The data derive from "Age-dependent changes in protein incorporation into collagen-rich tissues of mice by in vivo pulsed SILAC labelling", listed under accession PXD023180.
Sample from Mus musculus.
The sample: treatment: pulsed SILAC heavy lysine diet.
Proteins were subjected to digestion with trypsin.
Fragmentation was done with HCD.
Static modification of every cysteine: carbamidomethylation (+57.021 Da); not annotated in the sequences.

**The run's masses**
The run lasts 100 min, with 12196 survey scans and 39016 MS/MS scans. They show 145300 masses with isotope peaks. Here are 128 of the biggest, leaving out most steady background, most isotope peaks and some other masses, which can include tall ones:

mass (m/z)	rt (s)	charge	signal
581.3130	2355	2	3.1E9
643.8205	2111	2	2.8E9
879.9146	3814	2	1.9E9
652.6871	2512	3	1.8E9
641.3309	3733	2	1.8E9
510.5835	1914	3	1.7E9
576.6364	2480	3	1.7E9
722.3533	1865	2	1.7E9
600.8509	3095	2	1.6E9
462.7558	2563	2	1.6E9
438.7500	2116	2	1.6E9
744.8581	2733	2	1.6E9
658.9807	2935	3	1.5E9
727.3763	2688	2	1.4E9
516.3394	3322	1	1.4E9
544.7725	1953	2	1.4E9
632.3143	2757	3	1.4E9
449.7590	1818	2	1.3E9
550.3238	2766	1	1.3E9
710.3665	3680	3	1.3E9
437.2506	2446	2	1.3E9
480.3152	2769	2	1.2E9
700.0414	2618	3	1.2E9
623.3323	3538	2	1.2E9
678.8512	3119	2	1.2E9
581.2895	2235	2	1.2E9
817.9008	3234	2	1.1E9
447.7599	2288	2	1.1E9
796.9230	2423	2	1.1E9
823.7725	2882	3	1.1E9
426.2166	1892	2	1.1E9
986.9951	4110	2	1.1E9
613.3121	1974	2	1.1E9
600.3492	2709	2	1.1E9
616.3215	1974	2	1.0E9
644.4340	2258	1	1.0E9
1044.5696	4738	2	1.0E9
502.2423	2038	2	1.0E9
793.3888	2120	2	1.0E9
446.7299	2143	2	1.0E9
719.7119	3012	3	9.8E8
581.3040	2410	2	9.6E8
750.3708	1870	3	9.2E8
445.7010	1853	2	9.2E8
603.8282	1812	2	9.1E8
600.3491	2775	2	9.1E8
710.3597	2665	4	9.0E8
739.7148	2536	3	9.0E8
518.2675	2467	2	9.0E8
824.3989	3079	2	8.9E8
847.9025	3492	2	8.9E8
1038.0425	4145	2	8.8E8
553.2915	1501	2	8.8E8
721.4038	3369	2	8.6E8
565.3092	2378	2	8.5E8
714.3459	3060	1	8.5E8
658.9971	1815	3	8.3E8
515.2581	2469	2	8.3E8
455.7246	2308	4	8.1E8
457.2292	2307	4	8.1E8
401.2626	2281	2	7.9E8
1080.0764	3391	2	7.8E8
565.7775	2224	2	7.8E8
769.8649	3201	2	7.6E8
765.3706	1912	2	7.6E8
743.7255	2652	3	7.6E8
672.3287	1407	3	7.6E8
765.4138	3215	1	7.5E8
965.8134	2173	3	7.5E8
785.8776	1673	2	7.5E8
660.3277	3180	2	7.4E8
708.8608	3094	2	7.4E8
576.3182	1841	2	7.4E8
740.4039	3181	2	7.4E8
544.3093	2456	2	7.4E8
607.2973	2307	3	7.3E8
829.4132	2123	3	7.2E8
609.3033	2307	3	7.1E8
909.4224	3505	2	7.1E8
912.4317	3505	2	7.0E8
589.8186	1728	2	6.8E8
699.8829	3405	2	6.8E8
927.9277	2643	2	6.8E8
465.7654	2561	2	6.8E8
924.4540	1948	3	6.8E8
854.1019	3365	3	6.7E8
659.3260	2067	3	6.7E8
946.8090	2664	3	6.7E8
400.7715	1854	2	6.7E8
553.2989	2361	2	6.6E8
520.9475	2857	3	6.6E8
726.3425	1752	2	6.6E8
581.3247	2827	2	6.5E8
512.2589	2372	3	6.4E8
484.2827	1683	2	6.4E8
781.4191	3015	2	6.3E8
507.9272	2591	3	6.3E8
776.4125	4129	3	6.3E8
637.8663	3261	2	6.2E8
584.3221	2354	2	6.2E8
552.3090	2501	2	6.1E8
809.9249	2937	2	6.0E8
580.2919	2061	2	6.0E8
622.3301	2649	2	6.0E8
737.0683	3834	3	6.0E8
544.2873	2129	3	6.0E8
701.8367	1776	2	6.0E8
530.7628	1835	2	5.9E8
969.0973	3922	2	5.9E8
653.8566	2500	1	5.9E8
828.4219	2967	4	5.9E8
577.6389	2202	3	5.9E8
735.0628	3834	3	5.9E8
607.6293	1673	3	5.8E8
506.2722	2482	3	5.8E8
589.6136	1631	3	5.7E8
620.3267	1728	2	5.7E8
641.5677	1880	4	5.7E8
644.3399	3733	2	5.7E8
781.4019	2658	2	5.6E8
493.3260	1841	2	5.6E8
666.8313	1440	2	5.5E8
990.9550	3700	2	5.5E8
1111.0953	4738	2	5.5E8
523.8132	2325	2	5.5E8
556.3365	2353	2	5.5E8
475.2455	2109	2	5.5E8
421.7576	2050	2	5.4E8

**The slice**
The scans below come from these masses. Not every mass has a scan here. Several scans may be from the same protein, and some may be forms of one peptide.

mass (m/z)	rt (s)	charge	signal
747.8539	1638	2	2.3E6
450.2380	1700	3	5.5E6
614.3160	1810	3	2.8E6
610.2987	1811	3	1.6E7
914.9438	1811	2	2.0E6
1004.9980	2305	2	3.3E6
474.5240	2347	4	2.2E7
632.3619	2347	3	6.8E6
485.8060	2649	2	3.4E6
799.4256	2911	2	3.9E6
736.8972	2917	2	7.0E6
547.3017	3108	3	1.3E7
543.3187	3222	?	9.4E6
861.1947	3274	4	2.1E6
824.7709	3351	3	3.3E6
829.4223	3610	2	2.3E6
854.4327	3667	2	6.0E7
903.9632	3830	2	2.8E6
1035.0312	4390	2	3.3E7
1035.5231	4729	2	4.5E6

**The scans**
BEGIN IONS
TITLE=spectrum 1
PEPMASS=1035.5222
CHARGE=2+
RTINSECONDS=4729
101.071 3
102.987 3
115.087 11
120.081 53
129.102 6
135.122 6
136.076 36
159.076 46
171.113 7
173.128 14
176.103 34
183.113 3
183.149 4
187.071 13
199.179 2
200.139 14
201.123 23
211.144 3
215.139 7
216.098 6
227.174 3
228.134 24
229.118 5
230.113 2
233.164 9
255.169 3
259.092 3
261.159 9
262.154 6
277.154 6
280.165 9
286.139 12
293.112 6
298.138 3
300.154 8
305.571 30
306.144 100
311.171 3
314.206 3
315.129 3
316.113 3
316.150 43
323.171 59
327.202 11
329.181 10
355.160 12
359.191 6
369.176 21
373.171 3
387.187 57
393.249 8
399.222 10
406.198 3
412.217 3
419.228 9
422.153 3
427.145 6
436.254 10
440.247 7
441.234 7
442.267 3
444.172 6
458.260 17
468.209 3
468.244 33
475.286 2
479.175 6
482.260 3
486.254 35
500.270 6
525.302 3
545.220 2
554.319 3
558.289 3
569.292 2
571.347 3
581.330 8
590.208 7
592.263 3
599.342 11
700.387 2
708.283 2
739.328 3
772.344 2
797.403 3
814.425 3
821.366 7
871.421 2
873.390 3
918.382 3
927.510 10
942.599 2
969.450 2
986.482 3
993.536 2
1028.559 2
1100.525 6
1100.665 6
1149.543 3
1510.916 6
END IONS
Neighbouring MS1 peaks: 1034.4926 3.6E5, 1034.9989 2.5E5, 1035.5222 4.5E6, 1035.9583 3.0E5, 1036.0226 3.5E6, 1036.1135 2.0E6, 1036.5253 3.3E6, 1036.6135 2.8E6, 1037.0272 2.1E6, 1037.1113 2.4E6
Match: SLDAVITNLTQGEEYLFR[+0.9840]
Confidence: 90%
Source protein: Titin (Ttn, A2ASS6)
Labelled peaks: 176.10 is y1 +R[+0.9840]; 323.17 is y2 +F; 436.25 is y3 +L; 201.12 is b2 +SL; 316.15 is b3 +D; 387.19 is b4 +A; 486.25 is b5 +V; 599.34 is b6 +I; 700.39 is b7 +T; 814.43 is b8 +N; 927.51 is b9 +L; 1028.56 is b10 +T; 159.08 is y1-NH3; 306.14 is y2-NH3; 419.23 is y3-NH3; 183.11 is b2-H2O; 298.14 is b3-H2O; 369.18 is b4-H2O; 468.24 is b5-H2O; 581.33 is b6-H2O; 797.40 is b8-NH3; 173.13 is a2; 359.19 is a4; 458.26 is a5; 571.35 is a6; 171.11 is int. AV; 187.07 is int. DA; 200.14 is int. NL-CO; 215.14 is int. IT; 216.10 is int. TN; 228.13 is int. NL; 229.12 is int. LD; 230.11 is int. TQ; 233.16 is int. LF-CO; 259.09 is int. EE; 261.16 is int. LF; 277.15 is int. YL; 286.14 is int. DAV; 293.11 is int. EY; 300.15 is int. LDA; 311.17 is int. ITN-H2O; 314.21 is int. VIT; 315.13 is int. QGE; 316.11 is int. GEE; 329.18 is int. ITN; 399.22 is int. LDAV; 406.20 is int. EYL; 422.15 is int. EEY; 442.27 is int. ITNL; 444.17 is int. QGEE; 479.18 is int. GEEY; 101.07 is imm Q; 120.08 is imm F; 136.08 is imm Y

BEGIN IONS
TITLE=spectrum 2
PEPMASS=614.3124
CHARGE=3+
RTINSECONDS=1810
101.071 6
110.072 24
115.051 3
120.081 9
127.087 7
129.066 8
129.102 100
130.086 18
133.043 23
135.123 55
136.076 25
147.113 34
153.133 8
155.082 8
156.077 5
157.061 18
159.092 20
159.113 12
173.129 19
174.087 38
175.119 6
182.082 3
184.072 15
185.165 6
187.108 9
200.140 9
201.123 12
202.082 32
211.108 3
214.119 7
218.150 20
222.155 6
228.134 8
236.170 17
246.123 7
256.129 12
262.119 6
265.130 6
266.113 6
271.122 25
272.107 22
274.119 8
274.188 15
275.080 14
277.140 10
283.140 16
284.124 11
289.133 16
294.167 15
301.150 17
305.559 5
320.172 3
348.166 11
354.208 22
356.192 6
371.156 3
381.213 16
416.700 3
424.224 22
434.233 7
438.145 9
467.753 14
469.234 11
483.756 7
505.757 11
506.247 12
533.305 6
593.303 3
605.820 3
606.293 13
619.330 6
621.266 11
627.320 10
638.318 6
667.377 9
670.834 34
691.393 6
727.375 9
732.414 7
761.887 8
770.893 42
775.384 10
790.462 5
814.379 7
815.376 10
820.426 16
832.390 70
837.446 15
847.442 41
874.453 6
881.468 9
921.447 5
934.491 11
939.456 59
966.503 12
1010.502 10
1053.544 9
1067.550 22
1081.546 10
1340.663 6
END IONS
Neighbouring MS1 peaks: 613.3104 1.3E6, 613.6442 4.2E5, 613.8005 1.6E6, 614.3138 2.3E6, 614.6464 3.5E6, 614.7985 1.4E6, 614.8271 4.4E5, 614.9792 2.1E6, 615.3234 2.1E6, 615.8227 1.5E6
Match: NSVSLSWTK[+6.0201]PEHDGGSK[+6.0201]
Confidence: 99%
Source protein: Titin (Ttn, A2ASS6)
Labelled peaks: 153.13 is y1 +K[+6.0201]; 354.21 is y4 +GGS; 469.23 is y5 +D; 606.29 is y6 +H; 832.39 is y8 +PE; 416.70 is y8^2+; 966.50 is y9 +K[+6.0201]; 483.76 is y9^2+; 1067.55 is y10 +T; 627.32 is y11^2+ +W; 1340.66 is y12 +S; 670.83 is y12^2+; 727.38 is y13^2+ +L; 770.89 is y14^2+ +S; 820.43 is y15^2+ +V; 202.08 is b2 +NS; 301.15 is b3 +V; 135.12 is y1-H2O; 222.16 is y2-H2O; 814.38 is y8-H2O; 761.89 is y14-H2O^2+; 184.07 is b2-H2O; 283.14 is b3-H2O; 284.12 is b3-NH3; 371.16 is b4-NH3; 174.09 is a2; 110.07 is imm H; 159.09 is imm W

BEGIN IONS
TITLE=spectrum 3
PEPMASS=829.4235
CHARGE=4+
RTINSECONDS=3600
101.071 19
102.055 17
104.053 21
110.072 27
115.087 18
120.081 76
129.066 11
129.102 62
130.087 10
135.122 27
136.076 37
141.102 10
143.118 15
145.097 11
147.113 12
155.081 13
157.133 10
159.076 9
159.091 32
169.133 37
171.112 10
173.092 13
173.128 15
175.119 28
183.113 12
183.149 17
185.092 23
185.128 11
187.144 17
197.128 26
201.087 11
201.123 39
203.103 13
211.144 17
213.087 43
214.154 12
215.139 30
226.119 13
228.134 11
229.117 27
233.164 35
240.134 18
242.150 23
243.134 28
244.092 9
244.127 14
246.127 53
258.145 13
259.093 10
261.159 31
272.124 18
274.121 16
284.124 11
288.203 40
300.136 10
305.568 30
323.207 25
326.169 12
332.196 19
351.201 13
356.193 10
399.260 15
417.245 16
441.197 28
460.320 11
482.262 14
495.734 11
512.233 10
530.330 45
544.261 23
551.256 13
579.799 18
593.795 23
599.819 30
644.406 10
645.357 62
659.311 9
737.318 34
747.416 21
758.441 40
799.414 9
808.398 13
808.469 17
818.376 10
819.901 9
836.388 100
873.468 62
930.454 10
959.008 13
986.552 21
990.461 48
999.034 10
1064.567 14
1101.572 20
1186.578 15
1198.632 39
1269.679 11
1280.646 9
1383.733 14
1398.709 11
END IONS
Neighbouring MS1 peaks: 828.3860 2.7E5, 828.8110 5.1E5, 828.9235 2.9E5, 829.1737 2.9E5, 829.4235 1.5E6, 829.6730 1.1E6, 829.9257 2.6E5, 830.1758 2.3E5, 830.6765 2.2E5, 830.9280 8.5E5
Match: AGVGEHADVPGPVMVEEKLEAPDIDLDLELR with an M+1 precursor
Confidence: 99%
Source protein: Titin (Ttn, A2ASS6)
Labelled peaks: 175.12 is y1 +R; 288.20 is y2 +L; 417.25 is y3 +E; 530.33 is y4 +L; 645.36 is y5 +D; 758.44 is y6 +L; 873.47 is y7 +D; 986.55 is y8 +I; 1101.57 is y9 +D; 1198.63 is y10 +P; 599.82 is y10^2+; 1269.68 is y11 +A; 1398.71 is y12 +E; 999.03 is y17^2+; 129.07 is b2 +AG; 228.13 is b3 +V; 551.26 is b6 +GEH; 737.32 is b8 +AD; 836.39 is b9 +V; 990.46 is b11 +PG; 495.73 is b11^2+; 544.26 is b12^2+ +P; 1186.58 is b13 +V; 593.80 is b13^2+; 659.31 is b14^2+ +M; 818.38 is b9-H2O; 101.07 is a2; 808.40 is a9; 284.12 is int. APD; 326.17 is int. PDI; 351.20 is int. VPGP; 441.20 is int. PDID; 102.06 is imm E; 104.05 is imm M; 110.07 is imm H

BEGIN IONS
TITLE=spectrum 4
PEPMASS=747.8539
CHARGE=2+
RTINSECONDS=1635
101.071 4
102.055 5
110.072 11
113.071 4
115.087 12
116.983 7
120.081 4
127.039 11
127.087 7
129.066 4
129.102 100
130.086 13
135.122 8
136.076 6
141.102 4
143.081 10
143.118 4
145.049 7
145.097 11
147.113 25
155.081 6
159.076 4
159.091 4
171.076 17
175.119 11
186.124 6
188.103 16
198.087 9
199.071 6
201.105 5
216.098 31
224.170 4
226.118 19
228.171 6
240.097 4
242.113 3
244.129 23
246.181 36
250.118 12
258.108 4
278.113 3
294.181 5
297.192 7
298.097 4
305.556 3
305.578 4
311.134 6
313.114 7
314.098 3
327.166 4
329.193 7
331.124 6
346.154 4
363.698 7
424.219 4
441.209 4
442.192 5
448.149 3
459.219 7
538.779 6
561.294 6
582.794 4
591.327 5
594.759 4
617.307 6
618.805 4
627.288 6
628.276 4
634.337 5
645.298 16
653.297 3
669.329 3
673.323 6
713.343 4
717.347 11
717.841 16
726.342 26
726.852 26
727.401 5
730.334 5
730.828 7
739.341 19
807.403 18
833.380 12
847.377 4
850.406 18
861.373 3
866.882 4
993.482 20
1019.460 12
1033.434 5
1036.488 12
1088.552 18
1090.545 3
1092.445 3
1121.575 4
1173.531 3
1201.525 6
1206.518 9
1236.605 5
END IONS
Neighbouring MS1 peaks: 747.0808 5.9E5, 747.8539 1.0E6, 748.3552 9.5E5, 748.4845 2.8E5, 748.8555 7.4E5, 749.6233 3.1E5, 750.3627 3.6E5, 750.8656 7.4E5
Match: NTDKWSECAR[+0.9840]VK
Confidence: 90%
Source protein: Titin (Ttn, A2ASS6)
Labelled peaks: 147.11 is y1 +K; 246.18 is y2 +V; 634.34 is y5 +CAR[+0.9840]; 850.41 is y7 +SE; 1036.49 is y8 +W; 582.79 is y9^2+ +K; 216.10 is b2 +NT; 331.12 is b3 +D; 459.22 is b4 +K; 645.30 is b5 +W; 861.37 is b7 +SE; 1092.45 is b9 +CA; 129.10 is y1-H2O; 130.09 is y1-NH3; 228.17 is y2-H2O; 617.31 is y5-NH3; 833.38 is y7-NH3; 1019.46 is y8-NH3; 198.09 is b2-H2O; 199.07 is b2-NH3; 313.11 is b3-H2O; 314.10 is b3-NH3; 441.21 is b4-H2O; 442.19 is b4-NH3; 627.29 is b5-H2O; 628.28 is b5-NH3; 188.10 is a2; 739.34 is parent-NH3^2+; 448.15 is int. SECA; 102.06 is imm E; 159.09 is imm W

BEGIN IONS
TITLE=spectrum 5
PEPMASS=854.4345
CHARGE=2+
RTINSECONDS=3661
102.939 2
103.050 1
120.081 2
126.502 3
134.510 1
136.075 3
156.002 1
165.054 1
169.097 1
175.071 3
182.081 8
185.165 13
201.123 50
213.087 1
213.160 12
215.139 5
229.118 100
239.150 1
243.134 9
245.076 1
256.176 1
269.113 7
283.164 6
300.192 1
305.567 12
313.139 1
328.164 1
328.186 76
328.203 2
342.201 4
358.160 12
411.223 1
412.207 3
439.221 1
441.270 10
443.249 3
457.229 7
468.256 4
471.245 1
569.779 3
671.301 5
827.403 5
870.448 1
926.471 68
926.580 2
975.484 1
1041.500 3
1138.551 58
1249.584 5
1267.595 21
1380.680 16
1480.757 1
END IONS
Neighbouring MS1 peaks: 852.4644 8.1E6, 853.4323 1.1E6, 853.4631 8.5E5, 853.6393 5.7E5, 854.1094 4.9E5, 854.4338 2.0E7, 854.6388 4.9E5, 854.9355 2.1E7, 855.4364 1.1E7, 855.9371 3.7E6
Match: DLVIEPDVRPAFSSY
Confidence: 99%
Source protein: Titin (Ttn, A2ASS6)
Labelled peaks: 182.08 is y1 +Y; 269.11 is y2 +S; 671.30 is y6; 827.40 is y7 +R; 926.47 is y8 +V; 1041.50 is y9 +D; 1138.55 is y10 +P; 569.78 is y10^2+; 1267.60 is y11 +E; 1380.68 is y12 +I; 229.12 is b2 +DL; 328.19 is b3 +V; 441.27 is b4 +I; 1249.58 is y11-H2O; 201.12 is a2; 300.19 is a3; 169.10 is int. PA; 175.07 is int. SS; 185.17 is int. LV-CO; 213.09 is int. PD; 213.16 is int. LV; 215.14 is int. IE-CO; 243.13 is int. IE; 256.18 is int. VR; 342.20 is int. VIE; 468.26 is int. PDVR; 120.08 is imm F; 136.08 is imm Y

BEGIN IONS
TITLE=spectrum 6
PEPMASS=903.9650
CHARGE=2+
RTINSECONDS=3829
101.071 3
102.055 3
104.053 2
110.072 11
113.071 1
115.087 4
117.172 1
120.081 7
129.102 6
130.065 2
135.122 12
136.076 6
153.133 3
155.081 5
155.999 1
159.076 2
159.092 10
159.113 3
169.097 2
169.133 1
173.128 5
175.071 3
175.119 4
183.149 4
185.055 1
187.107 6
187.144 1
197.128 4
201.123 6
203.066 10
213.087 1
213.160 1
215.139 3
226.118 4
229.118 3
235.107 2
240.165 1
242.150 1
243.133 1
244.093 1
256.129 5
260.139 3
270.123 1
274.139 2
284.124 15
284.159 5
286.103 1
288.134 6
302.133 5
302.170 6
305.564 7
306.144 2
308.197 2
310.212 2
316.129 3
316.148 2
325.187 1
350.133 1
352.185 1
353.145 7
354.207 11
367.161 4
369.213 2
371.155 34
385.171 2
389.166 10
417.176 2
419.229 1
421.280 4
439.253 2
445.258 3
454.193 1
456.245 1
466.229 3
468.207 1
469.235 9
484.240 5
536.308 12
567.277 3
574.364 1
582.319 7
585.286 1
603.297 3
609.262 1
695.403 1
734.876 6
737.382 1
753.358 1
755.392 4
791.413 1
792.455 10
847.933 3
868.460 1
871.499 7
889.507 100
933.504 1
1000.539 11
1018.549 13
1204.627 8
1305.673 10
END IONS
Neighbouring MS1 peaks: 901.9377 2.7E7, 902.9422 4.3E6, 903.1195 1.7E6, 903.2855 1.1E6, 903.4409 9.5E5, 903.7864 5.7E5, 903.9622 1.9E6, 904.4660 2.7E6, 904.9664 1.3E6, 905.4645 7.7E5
Match: DSVSITWEPPLLDGGSK[+6.0201]
Confidence: 99%
Source protein: Titin (Ttn, A2ASS6)
Labelled peaks: 153.13 is y1 +K[+6.0201]; 240.17 is y2 +S; 354.21 is y4 +GG; 469.24 is y5 +D; 582.32 is y6 +L; 695.40 is y7 +L; 792.46 is y8 +P; 889.51 is y9 +P; 445.26 is y9^2+; 1018.55 is y10 +E; 1204.63 is y11 +W; 1305.67 is y12 +T; 203.07 is b2 +DS; 302.13 is b3 +V; 389.17 is b4 +S; 603.30 is b6 +IT; 135.12 is y1-H2O; 871.50 is y9-H2O; 1000.54 is y10-H2O; 185.06 is b2-H2O; 284.12 is b3-H2O; 371.16 is b4-H2O; 484.24 is b5-H2O; 585.29 is b6-H2O; 175.07 is a2; 274.14 is a3; 159.11 is int. SV-CO; 169.10 is int. SV-H2O; 173.13 is int. SI-CO; 187.11 is int. SV; 187.14 is int. IT-CO; 197.13 is int. IT-H2O; 201.12 is int. SI; 215.14 is int. IT; 229.12 is int. LD; 260.14 is int. TW-CO; 270.12 is int. TW-H2O; 284.16 is int. SIT-H2O; 288.13 is int. TW; 302.17 is int. SIT; 308.20 is int. PPL; 316.13 is int. WE; 417.18 is int. TWE; 421.28 is int. PPLL; 439.25 is int. PLLD; 536.31 is int. PPLLD; 102.06 is imm E; 159.09 is imm W

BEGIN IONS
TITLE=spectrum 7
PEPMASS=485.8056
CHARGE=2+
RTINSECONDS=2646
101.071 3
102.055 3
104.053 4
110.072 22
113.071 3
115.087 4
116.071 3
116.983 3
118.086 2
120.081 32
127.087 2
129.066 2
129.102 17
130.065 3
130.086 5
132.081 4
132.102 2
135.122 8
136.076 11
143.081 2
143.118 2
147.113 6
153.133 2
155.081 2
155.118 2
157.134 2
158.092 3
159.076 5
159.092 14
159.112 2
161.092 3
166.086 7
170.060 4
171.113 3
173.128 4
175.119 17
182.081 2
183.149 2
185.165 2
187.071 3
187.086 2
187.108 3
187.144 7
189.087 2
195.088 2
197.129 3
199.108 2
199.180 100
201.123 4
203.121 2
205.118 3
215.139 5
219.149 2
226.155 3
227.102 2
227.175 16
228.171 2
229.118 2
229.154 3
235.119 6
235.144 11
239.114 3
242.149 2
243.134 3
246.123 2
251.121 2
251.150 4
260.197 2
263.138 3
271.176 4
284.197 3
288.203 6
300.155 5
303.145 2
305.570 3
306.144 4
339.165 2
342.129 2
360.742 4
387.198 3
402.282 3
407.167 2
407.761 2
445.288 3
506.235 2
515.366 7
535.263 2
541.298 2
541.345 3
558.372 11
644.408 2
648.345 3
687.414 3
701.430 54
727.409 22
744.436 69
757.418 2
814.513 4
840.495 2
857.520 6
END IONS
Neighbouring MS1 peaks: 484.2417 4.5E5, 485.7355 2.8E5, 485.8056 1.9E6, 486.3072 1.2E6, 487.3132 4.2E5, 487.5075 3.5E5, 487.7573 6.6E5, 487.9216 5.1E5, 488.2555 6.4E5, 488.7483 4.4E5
Match: LIGELR[+0.9840]LR
Confidence: 90%
Source protein: Titin (Ttn, A2ASS6)
Labelled peaks: 175.12 is y1 +R; 288.20 is y2 +L; 445.29 is y3 +R[+0.9840]; 558.37 is y4 +L; 687.41 is y5 +E; 744.44 is y6 +G; 857.52 is y7 +I; 227.18 is b2 +LI; 284.20 is b3 +G; 158.09 is y1-NH3; 271.18 is y2-NH3; 541.35 is y4-NH3; 727.41 is y6-NH3; 840.50 is y7-NH3; 199.18 is a2; 143.12 is int. IG-CO; 159.08 is int. GE-CO; 171.11 is int. IG; 187.07 is int. GE; 215.14 is int. EL-CO; 243.13 is int. EL; 300.16 is int. IGE; 102.06 is imm E

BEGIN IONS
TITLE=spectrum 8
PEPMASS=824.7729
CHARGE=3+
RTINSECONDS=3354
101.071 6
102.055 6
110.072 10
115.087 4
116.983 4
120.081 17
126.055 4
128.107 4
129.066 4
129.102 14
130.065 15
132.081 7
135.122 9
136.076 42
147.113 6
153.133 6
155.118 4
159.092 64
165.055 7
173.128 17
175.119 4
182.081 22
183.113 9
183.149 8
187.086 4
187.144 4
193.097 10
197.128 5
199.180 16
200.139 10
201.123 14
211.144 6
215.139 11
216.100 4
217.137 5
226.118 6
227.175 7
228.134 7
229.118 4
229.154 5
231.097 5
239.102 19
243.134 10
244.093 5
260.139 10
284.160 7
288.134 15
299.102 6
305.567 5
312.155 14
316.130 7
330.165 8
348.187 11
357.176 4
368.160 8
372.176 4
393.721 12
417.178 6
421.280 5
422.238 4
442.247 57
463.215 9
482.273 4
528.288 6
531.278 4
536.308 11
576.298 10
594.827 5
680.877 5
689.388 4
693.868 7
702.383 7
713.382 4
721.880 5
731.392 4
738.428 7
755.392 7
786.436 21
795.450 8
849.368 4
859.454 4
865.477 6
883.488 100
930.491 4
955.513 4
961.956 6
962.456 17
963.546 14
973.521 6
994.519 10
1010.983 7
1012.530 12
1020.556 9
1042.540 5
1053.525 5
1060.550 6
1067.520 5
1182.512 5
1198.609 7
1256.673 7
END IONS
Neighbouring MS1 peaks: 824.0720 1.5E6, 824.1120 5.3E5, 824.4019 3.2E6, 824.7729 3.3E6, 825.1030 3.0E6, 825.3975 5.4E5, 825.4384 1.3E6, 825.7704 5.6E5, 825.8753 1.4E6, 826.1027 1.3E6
Match: VTEITKDSVSITWEPPLLDGGSK
Confidence: 90%
Source protein: Titin (Ttn, A2ASS6)
Labelled peaks: 147.11 is y1 +K; 348.19 is y4 +GGS; 463.22 is y5 +D; 576.30 is y6 +L; 689.39 is y7 +L; 786.44 is y8 +P; 393.72 is y8^2+; 883.49 is y9 +P; 442.25 is y9^2+; 1012.53 is y10 +E; 1198.61 is y11 +W; 201.12 is b2 +VT; 330.17 is b3 +E; 973.52 is b9; 1060.55 is b10 +S; 129.10 is y1-H2O; 865.48 is y9-H2O; 994.52 is y10-H2O; 183.11 is b2-H2O; 312.16 is b3-H2O; 955.51 is b9-H2O; 1042.54 is b10-H2O; 1256.67 is b12-H2O; 721.88 is b13-H2O^2+; 173.13 is a2; 183.15 is int. PL-CO; 187.14 is int. IT-CO; 197.13 is int. IT-H2O; 199.18 is int. LL-CO; 211.14 is int. PL; 215.14 is int. IT; 227.18 is int. LL; 229.12 is int. LD; 231.10 is int. TE; 243.13 is int. EI; 260.14 is int. TW-CO; 288.13 is int. TW; 316.13 is int. WE; 417.18 is int. TWE; 421.28 is int. PPLL; 536.31 is int. PPLLD; 102.06 is imm E; 159.09 is imm W

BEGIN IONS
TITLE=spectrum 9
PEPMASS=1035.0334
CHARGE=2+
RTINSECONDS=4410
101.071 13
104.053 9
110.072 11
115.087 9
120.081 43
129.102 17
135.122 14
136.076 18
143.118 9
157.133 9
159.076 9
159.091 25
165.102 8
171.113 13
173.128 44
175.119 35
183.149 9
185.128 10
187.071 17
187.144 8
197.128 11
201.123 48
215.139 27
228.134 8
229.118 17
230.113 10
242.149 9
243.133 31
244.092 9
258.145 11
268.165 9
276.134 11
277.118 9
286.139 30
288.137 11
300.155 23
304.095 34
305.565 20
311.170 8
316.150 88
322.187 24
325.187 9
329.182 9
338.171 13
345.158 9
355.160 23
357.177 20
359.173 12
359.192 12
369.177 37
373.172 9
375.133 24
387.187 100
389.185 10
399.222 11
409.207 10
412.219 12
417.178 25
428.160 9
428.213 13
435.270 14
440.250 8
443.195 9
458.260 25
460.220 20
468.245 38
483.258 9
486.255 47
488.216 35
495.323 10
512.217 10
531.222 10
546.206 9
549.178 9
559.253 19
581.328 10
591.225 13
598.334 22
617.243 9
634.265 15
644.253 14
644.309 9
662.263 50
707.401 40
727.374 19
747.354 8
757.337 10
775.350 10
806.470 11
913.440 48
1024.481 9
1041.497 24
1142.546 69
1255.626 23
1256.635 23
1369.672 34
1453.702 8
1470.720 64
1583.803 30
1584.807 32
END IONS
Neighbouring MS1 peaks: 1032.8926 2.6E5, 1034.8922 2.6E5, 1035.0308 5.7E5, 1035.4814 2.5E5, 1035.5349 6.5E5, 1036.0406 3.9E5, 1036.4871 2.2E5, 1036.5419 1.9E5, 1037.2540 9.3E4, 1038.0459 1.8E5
Against scan 1, the neutral mass is about 0.98 Da lighter. The peaks in common include that scan's b2, b3, b4 and b5. Moved by the same mass: that scan's y1 to 175.12, y2 to 322.19, y3 to 435.27.
Match: SLDAVITNLTQGEEYLFR
Confidence: 99%
Source protein: Titin (Ttn, A2ASS6)
Labelled peaks: 175.12 is y1 +R; 322.19 is y2 +F; 435.27 is y3 +L; 598.33 is y4 +Y; 727.37 is y5 +E; 913.44 is y7 +GE; 1041.50 is y8 +Q; 1142.55 is y9 +T; 1255.63 is y10 +L; 1369.67 is y11 +N; 1470.72 is y12 +T; 1583.80 is y13 +I; 201.12 is b2 +SL; 316.15 is b3 +D; 387.19 is b4 +A; 486.26 is b5 +V; 1024.48 is y8-NH3; 369.18 is b4-H2O; 468.25 is b5-H2O; 581.33 is b6-H2O; 1453.70 is b14-H2O; 173.13 is a2; 359.19 is a4; 458.26 is a5; 143.12 is int. AV-CO; 159.08 is int. DA-CO; 171.11 is int. AV; 187.07 is int. DA; 187.14 is int. IT-CO; 197.13 is int. IT-H2O; 215.14 is int. IT; 228.13 is int. NL; 229.12 is int. LD; 230.11 is int. TQ; 286.14 is int. DAV; 300.16 is int. LDA; 311.17 is int. ITN-H2O; 329.18 is int. ITN; 399.22 is int. LDAV; 101.07 is imm Q; 120.08 is imm F; 136.08 is imm Y; 1256.64 is y10 iso1; 1584.81 is y13 iso1

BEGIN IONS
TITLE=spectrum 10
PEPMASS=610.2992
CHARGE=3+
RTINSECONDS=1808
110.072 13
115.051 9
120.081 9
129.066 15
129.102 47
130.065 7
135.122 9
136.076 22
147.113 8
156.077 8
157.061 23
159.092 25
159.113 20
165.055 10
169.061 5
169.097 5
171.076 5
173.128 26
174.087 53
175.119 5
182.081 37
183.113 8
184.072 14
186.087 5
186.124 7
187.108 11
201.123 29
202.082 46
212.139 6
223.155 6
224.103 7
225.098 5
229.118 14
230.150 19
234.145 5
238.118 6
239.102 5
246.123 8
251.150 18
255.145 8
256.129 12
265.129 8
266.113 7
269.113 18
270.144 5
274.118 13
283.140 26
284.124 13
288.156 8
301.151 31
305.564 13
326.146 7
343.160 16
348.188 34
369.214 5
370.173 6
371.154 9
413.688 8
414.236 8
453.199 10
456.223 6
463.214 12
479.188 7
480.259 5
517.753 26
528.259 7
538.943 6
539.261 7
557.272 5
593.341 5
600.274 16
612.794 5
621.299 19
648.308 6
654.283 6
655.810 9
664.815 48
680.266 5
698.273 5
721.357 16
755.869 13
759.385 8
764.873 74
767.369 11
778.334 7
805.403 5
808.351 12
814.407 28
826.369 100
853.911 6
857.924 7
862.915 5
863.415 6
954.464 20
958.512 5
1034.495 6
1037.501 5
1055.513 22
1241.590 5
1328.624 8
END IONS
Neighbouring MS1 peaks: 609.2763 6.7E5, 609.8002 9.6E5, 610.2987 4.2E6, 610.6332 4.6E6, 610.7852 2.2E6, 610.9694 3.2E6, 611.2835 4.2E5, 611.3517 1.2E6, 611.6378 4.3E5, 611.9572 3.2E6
Relative to scan 2, the neutral mass is about 12.04 Da lighter. Recurring here: that scan's b2 and b3. Shifted by that mass, divided by the ion's charge: that scan's y9 to 954.46, y10 to 1055.51, y11^2+ to 621.30, y12 to 1328.62, y12^2+ to 664.82.
Match: NSVSLSWTKPEHDGGSK
Confidence: 99%
Source protein: Titin (Ttn, A2ASS6)
Labelled peaks: 147.11 is y1 +K; 234.15 is y2 +S; 348.19 is y4 +GG; 463.21 is y5 +D; 600.27 is y6 +H; 826.37 is y8 +PE; 413.69 is y8^2+; 954.46 is y9 +K; 1055.51 is y10 +T; 528.26 is y10^2+; 1241.59 is y11 +W; 621.30 is y11^2+; 1328.62 is y12 +S; 664.82 is y12^2+; 721.36 is y13^2+ +L; 764.87 is y14^2+ +S; 814.41 is y15^2+ +V; 857.92 is y16^2+ +S; 202.08 is b2 +NS; 301.15 is b3 +V; 129.10 is y1-H2O; 808.35 is y8-H2O; 1037.50 is y10-H2O; 655.81 is y12-H2O^2+; 755.87 is y14-H2O^2+; 805.40 is y15-H2O^2+; 184.07 is b2-H2O; 283.14 is b3-H2O; 284.12 is b3-NH3; 370.17 is b4-H2O; 371.15 is b4-NH3; 174.09 is a2; 115.05 is int. GG; 159.11 is int. SV-CO; 169.10 is int. SV-H2O; 173.13 is int. SL-CO; 183.11 is int. SL-H2O; 187.11 is int. SV; 201.12 is int. SL; 212.14 is int. TK-H2O; 230.15 is int. TK; 246.12 is int. SW-CO; 270.14 is int. SLS-H2O; 274.12 is int. SW; 288.16 is int. SLS; 479.19 is int. PEHD; 110.07 is imm H; 159.09 is imm W

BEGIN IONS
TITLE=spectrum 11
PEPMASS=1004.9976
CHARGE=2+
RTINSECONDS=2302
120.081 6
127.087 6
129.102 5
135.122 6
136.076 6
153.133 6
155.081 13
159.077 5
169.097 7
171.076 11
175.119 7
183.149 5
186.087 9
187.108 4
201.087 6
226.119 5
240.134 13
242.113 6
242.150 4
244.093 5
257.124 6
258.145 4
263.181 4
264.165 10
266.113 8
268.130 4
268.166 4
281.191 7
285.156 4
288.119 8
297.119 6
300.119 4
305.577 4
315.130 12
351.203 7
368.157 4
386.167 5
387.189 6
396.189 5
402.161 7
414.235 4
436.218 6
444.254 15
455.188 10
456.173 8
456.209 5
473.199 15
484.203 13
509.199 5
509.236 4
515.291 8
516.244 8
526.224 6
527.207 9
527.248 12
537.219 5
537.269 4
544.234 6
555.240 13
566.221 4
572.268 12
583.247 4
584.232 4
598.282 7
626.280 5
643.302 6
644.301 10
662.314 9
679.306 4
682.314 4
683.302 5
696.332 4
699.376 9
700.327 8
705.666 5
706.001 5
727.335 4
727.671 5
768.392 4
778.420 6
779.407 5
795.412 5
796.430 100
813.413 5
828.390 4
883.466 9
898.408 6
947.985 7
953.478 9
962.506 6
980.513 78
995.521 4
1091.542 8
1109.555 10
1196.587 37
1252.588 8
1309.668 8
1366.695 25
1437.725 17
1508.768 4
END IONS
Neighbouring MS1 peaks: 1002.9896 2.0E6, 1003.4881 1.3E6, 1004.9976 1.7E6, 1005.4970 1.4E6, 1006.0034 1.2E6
Match: VSAENAAGLSEPSPPSAYQK[+6.0201]
Confidence: 99%
Source protein: Titin (Ttn, A2ASS6)
Labelled peaks: 153.13 is y1 +K[+6.0201]; 281.19 is y2 +Q; 444.25 is y3 +Y; 515.29 is y4 +A; 699.38 is y6 +PS; 796.43 is y7 +P; 883.47 is y8 +S; 980.51 is y9 +P; 1109.56 is y10 +E; 1196.59 is y11 +S; 1309.67 is y12 +L; 1366.70 is y13 +G; 1437.73 is y14 +A; 1508.77 is y15 +A; 187.11 is b2 +VS; 258.15 is b3 +A; 387.19 is b4 +E; 572.27 is b6 +NA; 643.30 is b7 +A; 700.33 is b8 +G; 813.41 is b9 +L; 135.12 is y1-H2O; 263.18 is y2-H2O; 264.17 is y2-NH3; 778.42 is y7-H2O; 779.41 is y7-NH3; 962.51 is y9-H2O; 1091.54 is y10-H2O; 169.10 is b2-H2O; 240.13 is b3-H2O; 484.20 is b5-NH3; 555.24 is b6-NH3; 626.28 is b7-NH3; 682.31 is b8-H2O; 683.30 is b8-NH3; 159.08 is int. SA; 186.09 is int. NA; 201.09 is int. AE; 242.15 is int. AGL; 244.09 is int. EN; 257.12 is int. NAA; 288.12 is int. SAE; 297.12 is int. AEN-H2O; 315.13 is int. AEN; 386.17 is int. AENA; 402.16 is int. SAEN; 516.24 is int. PPSAY; 537.27 is int. PSPPSA; 644.30 is int. PPSAYQ; 136.08 is imm Y

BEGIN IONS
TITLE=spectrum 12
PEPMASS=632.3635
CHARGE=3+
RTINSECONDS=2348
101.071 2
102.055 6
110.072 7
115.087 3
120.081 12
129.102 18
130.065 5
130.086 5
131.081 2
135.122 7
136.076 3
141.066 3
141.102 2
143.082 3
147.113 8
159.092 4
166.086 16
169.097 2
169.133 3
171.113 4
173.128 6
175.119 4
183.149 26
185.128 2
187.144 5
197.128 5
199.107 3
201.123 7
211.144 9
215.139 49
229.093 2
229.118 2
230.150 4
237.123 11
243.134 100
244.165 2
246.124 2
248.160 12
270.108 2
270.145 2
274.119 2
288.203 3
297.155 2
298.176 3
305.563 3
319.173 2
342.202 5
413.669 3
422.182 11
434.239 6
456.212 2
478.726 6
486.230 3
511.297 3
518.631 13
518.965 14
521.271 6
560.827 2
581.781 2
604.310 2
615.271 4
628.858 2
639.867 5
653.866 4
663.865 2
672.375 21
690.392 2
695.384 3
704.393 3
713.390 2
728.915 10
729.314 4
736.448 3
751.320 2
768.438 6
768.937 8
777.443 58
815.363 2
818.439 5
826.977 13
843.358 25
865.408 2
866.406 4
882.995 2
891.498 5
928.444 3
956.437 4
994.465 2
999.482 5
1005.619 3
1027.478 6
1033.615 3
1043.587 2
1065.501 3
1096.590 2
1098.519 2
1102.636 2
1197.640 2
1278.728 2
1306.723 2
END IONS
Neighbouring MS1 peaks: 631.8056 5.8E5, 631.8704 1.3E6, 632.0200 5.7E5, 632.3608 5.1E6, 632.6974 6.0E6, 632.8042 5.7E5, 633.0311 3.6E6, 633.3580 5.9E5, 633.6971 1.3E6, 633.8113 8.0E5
Match: IEVPISGRPKPSISWTK
Confidence: 99%
Source protein: Titin (Ttn, A2ASS6)
Labelled peaks: 147.11 is y1 +K; 248.16 is y2 +T; 434.24 is y3 +W; 521.27 is y4 +S; 818.44 is y7 +PSI; 1043.59 is y9 +PK; 628.86 is y11^2+ +GR; 672.38 is y12^2+ +S; 728.92 is y13^2+ +I; 777.44 is y14^2+ +P; 518.63 is y14^3+; 826.98 is y15^2+ +V; 891.50 is y16^2+ +E; 243.13 is b2 +IE; 342.20 is b3 +V; 129.10 is y1-H2O; 130.09 is y1-NH3; 230.15 is y2-H2O; 663.87 is y12-NH3^2+; 768.44 is y14-H2O^2+; 215.14 is a2; 169.13 is int. VP-CO; 173.13 is int. IS-CO; 183.15 is int. PI-CO; 197.13 is int. VP; 201.12 is int. IS; 211.14 is int. PI; 229.12 is int. EV; 246.12 is int. SW-CO; 274.12 is int. SW; 298.18 is int. PIS; 511.30 is int. PISGR; 102.06 is imm E; 159.09 is imm W; 518.97 is y14^3+ iso1; 768.94 is y14-H2O^2+ iso1

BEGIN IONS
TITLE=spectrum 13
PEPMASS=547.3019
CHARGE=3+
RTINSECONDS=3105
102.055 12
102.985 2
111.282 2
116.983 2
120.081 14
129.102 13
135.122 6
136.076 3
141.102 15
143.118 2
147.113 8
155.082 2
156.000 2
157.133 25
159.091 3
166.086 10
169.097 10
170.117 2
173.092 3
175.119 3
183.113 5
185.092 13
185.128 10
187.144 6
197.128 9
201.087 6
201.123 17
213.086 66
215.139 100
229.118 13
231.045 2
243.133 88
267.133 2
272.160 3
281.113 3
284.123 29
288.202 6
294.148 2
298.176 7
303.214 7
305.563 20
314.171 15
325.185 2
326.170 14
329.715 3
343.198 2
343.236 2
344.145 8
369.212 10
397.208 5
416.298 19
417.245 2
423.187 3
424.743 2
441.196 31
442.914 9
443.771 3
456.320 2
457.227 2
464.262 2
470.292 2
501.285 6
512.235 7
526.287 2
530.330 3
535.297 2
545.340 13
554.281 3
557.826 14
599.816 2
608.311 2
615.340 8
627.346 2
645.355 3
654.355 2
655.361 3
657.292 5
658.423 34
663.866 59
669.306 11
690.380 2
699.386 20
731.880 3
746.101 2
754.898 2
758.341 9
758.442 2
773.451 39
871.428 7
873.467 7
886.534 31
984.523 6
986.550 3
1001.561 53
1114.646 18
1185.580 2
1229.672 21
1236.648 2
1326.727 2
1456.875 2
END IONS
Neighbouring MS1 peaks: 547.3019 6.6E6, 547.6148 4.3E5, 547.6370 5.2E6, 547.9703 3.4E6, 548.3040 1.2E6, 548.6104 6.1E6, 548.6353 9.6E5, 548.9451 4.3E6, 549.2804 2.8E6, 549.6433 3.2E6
Match: LEAPDIDLDLELRK
Confidence: 99%
Source protein: Titin (Ttn, A2ASS6)
Labelled peaks: 147.11 is y1 +K; 303.21 is y2 +R; 416.30 is y3 +L; 545.34 is y4 +E; 658.42 is y5 +L; 329.72 is y5^2+; 773.45 is y6 +D; 886.53 is y7 +L; 443.77 is y7^2+; 1001.56 is y8 +D; 501.29 is y8^2+; 1114.65 is y9 +I; 557.83 is y9^2+; 1229.67 is y10 +D; 615.34 is y10^2+; 1326.73 is y11 +P; 663.87 is y11^2+; 442.91 is y11^3+; 699.39 is y12^2+ +A; 243.13 is b2 +LE; 314.17 is b3 +A; 129.10 is y1-H2O; 690.38 is y12-H2O^2+; 754.90 is y13-H2O^2+; 215.14 is a2; 141.10 is int. AP-CO; 169.10 is int. AP; 173.09 is int. EA-CO; 185.09 is int. PD-CO; 201.09 is int. EA; 201.12 is int. DI-CO; 213.09 is int. PD; 229.12 is int. DI; 284.12 is int. APD; 326.17 is int. PDI; 344.15 is int. DID; 397.21 is int. APDI; 441.20 is int. PDID; 457.23 is int. DIDL; 554.28 is int. PDIDL; 669.31 is int. PDIDLD; 102.06 is imm E

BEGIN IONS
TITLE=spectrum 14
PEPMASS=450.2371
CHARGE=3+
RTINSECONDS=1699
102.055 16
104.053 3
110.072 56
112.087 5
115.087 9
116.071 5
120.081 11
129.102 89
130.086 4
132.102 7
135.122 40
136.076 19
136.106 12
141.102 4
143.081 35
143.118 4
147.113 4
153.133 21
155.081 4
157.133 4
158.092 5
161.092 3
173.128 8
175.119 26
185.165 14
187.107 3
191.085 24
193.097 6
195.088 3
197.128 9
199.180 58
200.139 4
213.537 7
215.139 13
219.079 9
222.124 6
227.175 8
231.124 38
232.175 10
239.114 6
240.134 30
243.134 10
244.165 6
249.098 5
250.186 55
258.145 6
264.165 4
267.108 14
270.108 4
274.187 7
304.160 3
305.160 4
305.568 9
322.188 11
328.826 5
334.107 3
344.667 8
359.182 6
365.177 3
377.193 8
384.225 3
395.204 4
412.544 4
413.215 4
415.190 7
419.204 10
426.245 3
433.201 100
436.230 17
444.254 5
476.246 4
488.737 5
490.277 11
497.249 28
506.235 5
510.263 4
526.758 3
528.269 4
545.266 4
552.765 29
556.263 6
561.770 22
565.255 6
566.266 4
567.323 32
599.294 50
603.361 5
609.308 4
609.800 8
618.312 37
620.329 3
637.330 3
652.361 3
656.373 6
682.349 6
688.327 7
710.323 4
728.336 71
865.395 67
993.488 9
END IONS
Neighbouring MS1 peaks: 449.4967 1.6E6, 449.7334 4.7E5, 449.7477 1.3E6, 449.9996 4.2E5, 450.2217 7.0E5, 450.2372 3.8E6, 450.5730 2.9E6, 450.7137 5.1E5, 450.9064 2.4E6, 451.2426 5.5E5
Match: LLEKHEYNFR
Confidence: 99%
Source protein: Titin (Ttn, A2ASS6)
Labelled peaks: 175.12 is y1 +R; 322.19 is y2 +F; 436.23 is y3 +N; 599.29 is y4 +Y; 728.34 is y5 +E; 865.40 is y6 +H; 433.20 is y6^2+; 993.49 is y7 +K; 497.25 is y7^2+; 561.77 is y8^2+ +E; 618.31 is y9^2+ +L; 412.54 is y9^3+; 227.18 is b2 +LL; 158.09 is y1-NH3; 305.16 is y2-NH3; 419.20 is y3-NH3; 710.32 is y5-H2O; 488.74 is y7-NH3^2+; 552.77 is y8-H2O^2+; 609.31 is y9-H2O^2+; 609.80 is y9-NH3^2+; 603.36 is b5-H2O; 199.18 is a2; 215.14 is int. LE-CO; 239.11 is int. HE-CO; 240.13 is int. EK-H2O; 243.13 is int. LE; 249.10 is int. HE-H2O; 258.15 is int. EK; 267.11 is int. HE; 377.19 is int. EKH-H2O; 395.20 is int. EKH; 102.06 is imm E; 110.07 is imm H; 112.09 is imm R-NH3; 120.08 is imm F; 136.08 is imm Y

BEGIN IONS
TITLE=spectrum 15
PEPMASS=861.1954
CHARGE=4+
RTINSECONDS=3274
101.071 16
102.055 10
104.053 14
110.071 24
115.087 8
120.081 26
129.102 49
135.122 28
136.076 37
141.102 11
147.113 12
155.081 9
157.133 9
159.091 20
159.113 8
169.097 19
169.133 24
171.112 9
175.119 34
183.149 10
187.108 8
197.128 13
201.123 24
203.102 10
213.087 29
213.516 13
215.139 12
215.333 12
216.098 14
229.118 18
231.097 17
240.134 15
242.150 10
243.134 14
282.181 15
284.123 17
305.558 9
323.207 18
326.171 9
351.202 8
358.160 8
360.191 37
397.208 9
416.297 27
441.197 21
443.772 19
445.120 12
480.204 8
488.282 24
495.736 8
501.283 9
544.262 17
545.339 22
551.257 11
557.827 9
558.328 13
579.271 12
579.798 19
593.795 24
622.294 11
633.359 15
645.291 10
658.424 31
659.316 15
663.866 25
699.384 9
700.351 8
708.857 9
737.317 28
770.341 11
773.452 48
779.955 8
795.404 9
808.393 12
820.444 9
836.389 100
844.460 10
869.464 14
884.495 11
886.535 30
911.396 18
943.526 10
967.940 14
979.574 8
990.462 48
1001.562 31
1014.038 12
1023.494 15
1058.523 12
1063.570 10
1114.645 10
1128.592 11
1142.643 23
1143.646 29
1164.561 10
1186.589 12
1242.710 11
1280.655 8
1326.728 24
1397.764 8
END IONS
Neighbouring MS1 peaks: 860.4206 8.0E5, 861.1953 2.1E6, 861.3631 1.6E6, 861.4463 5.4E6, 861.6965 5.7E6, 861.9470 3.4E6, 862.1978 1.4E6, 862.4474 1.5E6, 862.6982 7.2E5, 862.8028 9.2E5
Relative to scan 13, this peptide measures about 1801.87 Da heavier. The peaks in common include that scan's y7^2+, y8, y8^2+, y9, y9^2+, y11, y11^2+ and y12^2+.
Match: AGVGEHADVPGPVMVEEKLEAPDIDLDLELRK
Confidence: 99%
Source protein: Titin (Ttn, A2ASS6)
Labelled peaks: 147.11 is y1 +K; 416.30 is y3 +LR; 545.34 is y4 +E; 658.42 is y5 +L; 773.45 is y6 +D; 886.54 is y7 +L; 443.77 is y7^2+; 1001.56 is y8 +D; 501.28 is y8^2+; 1114.65 is y9 +I; 557.83 is y9^2+; 1326.73 is y11 +PD; 663.87 is y11^2+; 1397.76 is y12 +A; 699.38 is y12^2+; 820.44 is y14^2+ +LE; 884.50 is y15^2+ +K; 1128.59 is y19^2+; 869.46 is y23^3+; 551.26 is b6; 622.29 is b7 +A; 737.32 is b8 +D; 836.39 is b9 +V; 990.46 is b11 +PG; 495.74 is b11^2+; 544.26 is b12^2+ +P; 1186.59 is b13 +V; 593.80 is b13^2+; 659.32 is b14^2+ +M; 708.86 is b15^2+ +V; 1058.52 is b21^2+; 1164.56 is b23^2+ +PD; 129.10 is y1-H2O; 101.07 is a2; 808.39 is a9; 141.10 is int. AP-CO; 155.08 is int. PG; 169.10 is int. AP; 169.13 is int. VP-CO; 197.13 is int. VP; 201.12 is int. VE-CO; 213.09 is int. PD; 215.14 is int. LE-CO; 229.12 is int. VE; 243.13 is int. LE; 284.12 is int. APD; 326.17 is int. PDI; 351.20 is int. VPGP; 358.16 is int. VEE; 397.21 is int. APDI; 441.20 is int. PDID; 102.06 is imm E; 104.05 is imm M; 110.07 is imm H

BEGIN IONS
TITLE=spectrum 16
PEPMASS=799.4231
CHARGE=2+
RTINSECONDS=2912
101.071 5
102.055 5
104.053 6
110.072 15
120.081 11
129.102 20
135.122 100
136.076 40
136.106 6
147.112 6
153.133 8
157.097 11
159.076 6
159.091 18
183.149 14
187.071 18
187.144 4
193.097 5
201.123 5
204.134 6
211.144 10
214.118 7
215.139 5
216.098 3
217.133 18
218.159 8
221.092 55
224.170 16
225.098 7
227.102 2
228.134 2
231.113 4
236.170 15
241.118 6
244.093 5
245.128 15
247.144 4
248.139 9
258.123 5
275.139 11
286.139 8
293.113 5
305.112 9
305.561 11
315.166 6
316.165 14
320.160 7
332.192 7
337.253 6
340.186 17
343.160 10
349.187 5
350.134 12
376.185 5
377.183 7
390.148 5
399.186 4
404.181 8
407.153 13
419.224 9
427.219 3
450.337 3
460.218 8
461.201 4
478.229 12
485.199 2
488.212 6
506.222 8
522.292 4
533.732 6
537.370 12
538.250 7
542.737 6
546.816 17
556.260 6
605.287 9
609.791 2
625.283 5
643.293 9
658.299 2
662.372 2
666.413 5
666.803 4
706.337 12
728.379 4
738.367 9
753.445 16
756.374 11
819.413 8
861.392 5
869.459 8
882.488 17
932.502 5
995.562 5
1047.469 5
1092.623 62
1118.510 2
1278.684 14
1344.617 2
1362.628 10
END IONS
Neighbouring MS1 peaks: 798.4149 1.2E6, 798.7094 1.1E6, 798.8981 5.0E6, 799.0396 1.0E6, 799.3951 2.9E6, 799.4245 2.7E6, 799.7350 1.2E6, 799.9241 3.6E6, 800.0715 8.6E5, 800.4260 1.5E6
Match: YGVGEPLESESLIAK[+6.0201]
Confidence: 99%
Source protein: Titin (Ttn, A2ASS6)
Labelled peaks: 153.13 is y1 +K[+6.0201]; 224.17 is y2 +A; 337.25 is y3 +I; 450.34 is y4 +L; 537.37 is y5 +S; 666.41 is y6 +E; 753.45 is y7 +S; 882.49 is y8 +E; 995.56 is y9 +L; 1092.62 is y10 +P; 546.82 is y10^2+; 1278.68 is y12 +GE; 221.09 is b2 +YG; 320.16 is b3 +V; 377.18 is b4 +G; 506.22 is b5 +E; 135.12 is y1-H2O; 136.11 is y1-NH3; 488.21 is b5-H2O; 193.10 is a2; 349.19 is a4; 478.23 is a5; 214.12 is int. GVG; 286.14 is int. VGE; 340.19 is int. EPL; 343.16 is int. GVGE; 427.22 is int. PLES; 556.26 is int. PLESE; 643.29 is int. PLESES; 102.06 is imm E; 136.08 is imm Y

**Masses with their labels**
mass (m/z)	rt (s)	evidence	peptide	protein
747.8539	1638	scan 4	NTDKWSECAR[+0.9840]VK	Ttn
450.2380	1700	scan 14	LLEKHEYNFR	Ttn
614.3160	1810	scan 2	NSVSLSWTK[+6.0201]PEHDGGSK[+6.0201]	Ttn
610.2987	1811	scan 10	NSVSLSWTKPEHDGGSK	Ttn
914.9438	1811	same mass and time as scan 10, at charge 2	NSVSLSWTKPEHDGGSK	Ttn
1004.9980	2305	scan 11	VSAENAAGLSEPSPPSAYQK[+6.0201]	Ttn
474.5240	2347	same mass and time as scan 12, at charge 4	IEVPISGRPKPSISWTK	Ttn
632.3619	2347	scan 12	IEVPISGRPKPSISWTK	Ttn
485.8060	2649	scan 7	LIGELR[+0.9840]LR	Ttn
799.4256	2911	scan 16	YGVGEPLESESLIAK[+6.0201]	Ttn
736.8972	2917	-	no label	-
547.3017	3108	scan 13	LEAPDIDLDLELRK	Ttn
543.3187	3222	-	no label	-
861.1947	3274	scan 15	AGVGEHADVPGPVMVEEKLEAPDIDLDLELRK	Ttn
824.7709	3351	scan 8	VTEITKDSVSITWEPPLLDGGSK	Ttn
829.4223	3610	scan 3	AGVGEHADVPGPVMVEEKLEAPDIDLDLELR with an M+1 precursor	Ttn
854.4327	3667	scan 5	DLVIEPDVRPAFSSY	Ttn
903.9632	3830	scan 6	DSVSITWEPPLLDGGSK[+6.0201]	Ttn
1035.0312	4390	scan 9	SLDAVITNLTQGEEYLFR	Ttn
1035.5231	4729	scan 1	SLDAVITNLTQGEEYLFR[+0.9840]	Ttn

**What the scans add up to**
- Scans 1, 2, 3, 4, 5, 6, 7, 8, 9, 10, 11, 12, 13, 14, 15 and 16: 14 peptides of Titin (Ttn, A2ASS6). These scans cover residues 24506-24520, 24579-24586, 24600-24619, 24692-24701, 24708-24739, 24831-24853, 24934-24950, 24962-24991, 25014-25028 and 25038-25054 of its 35213 residues.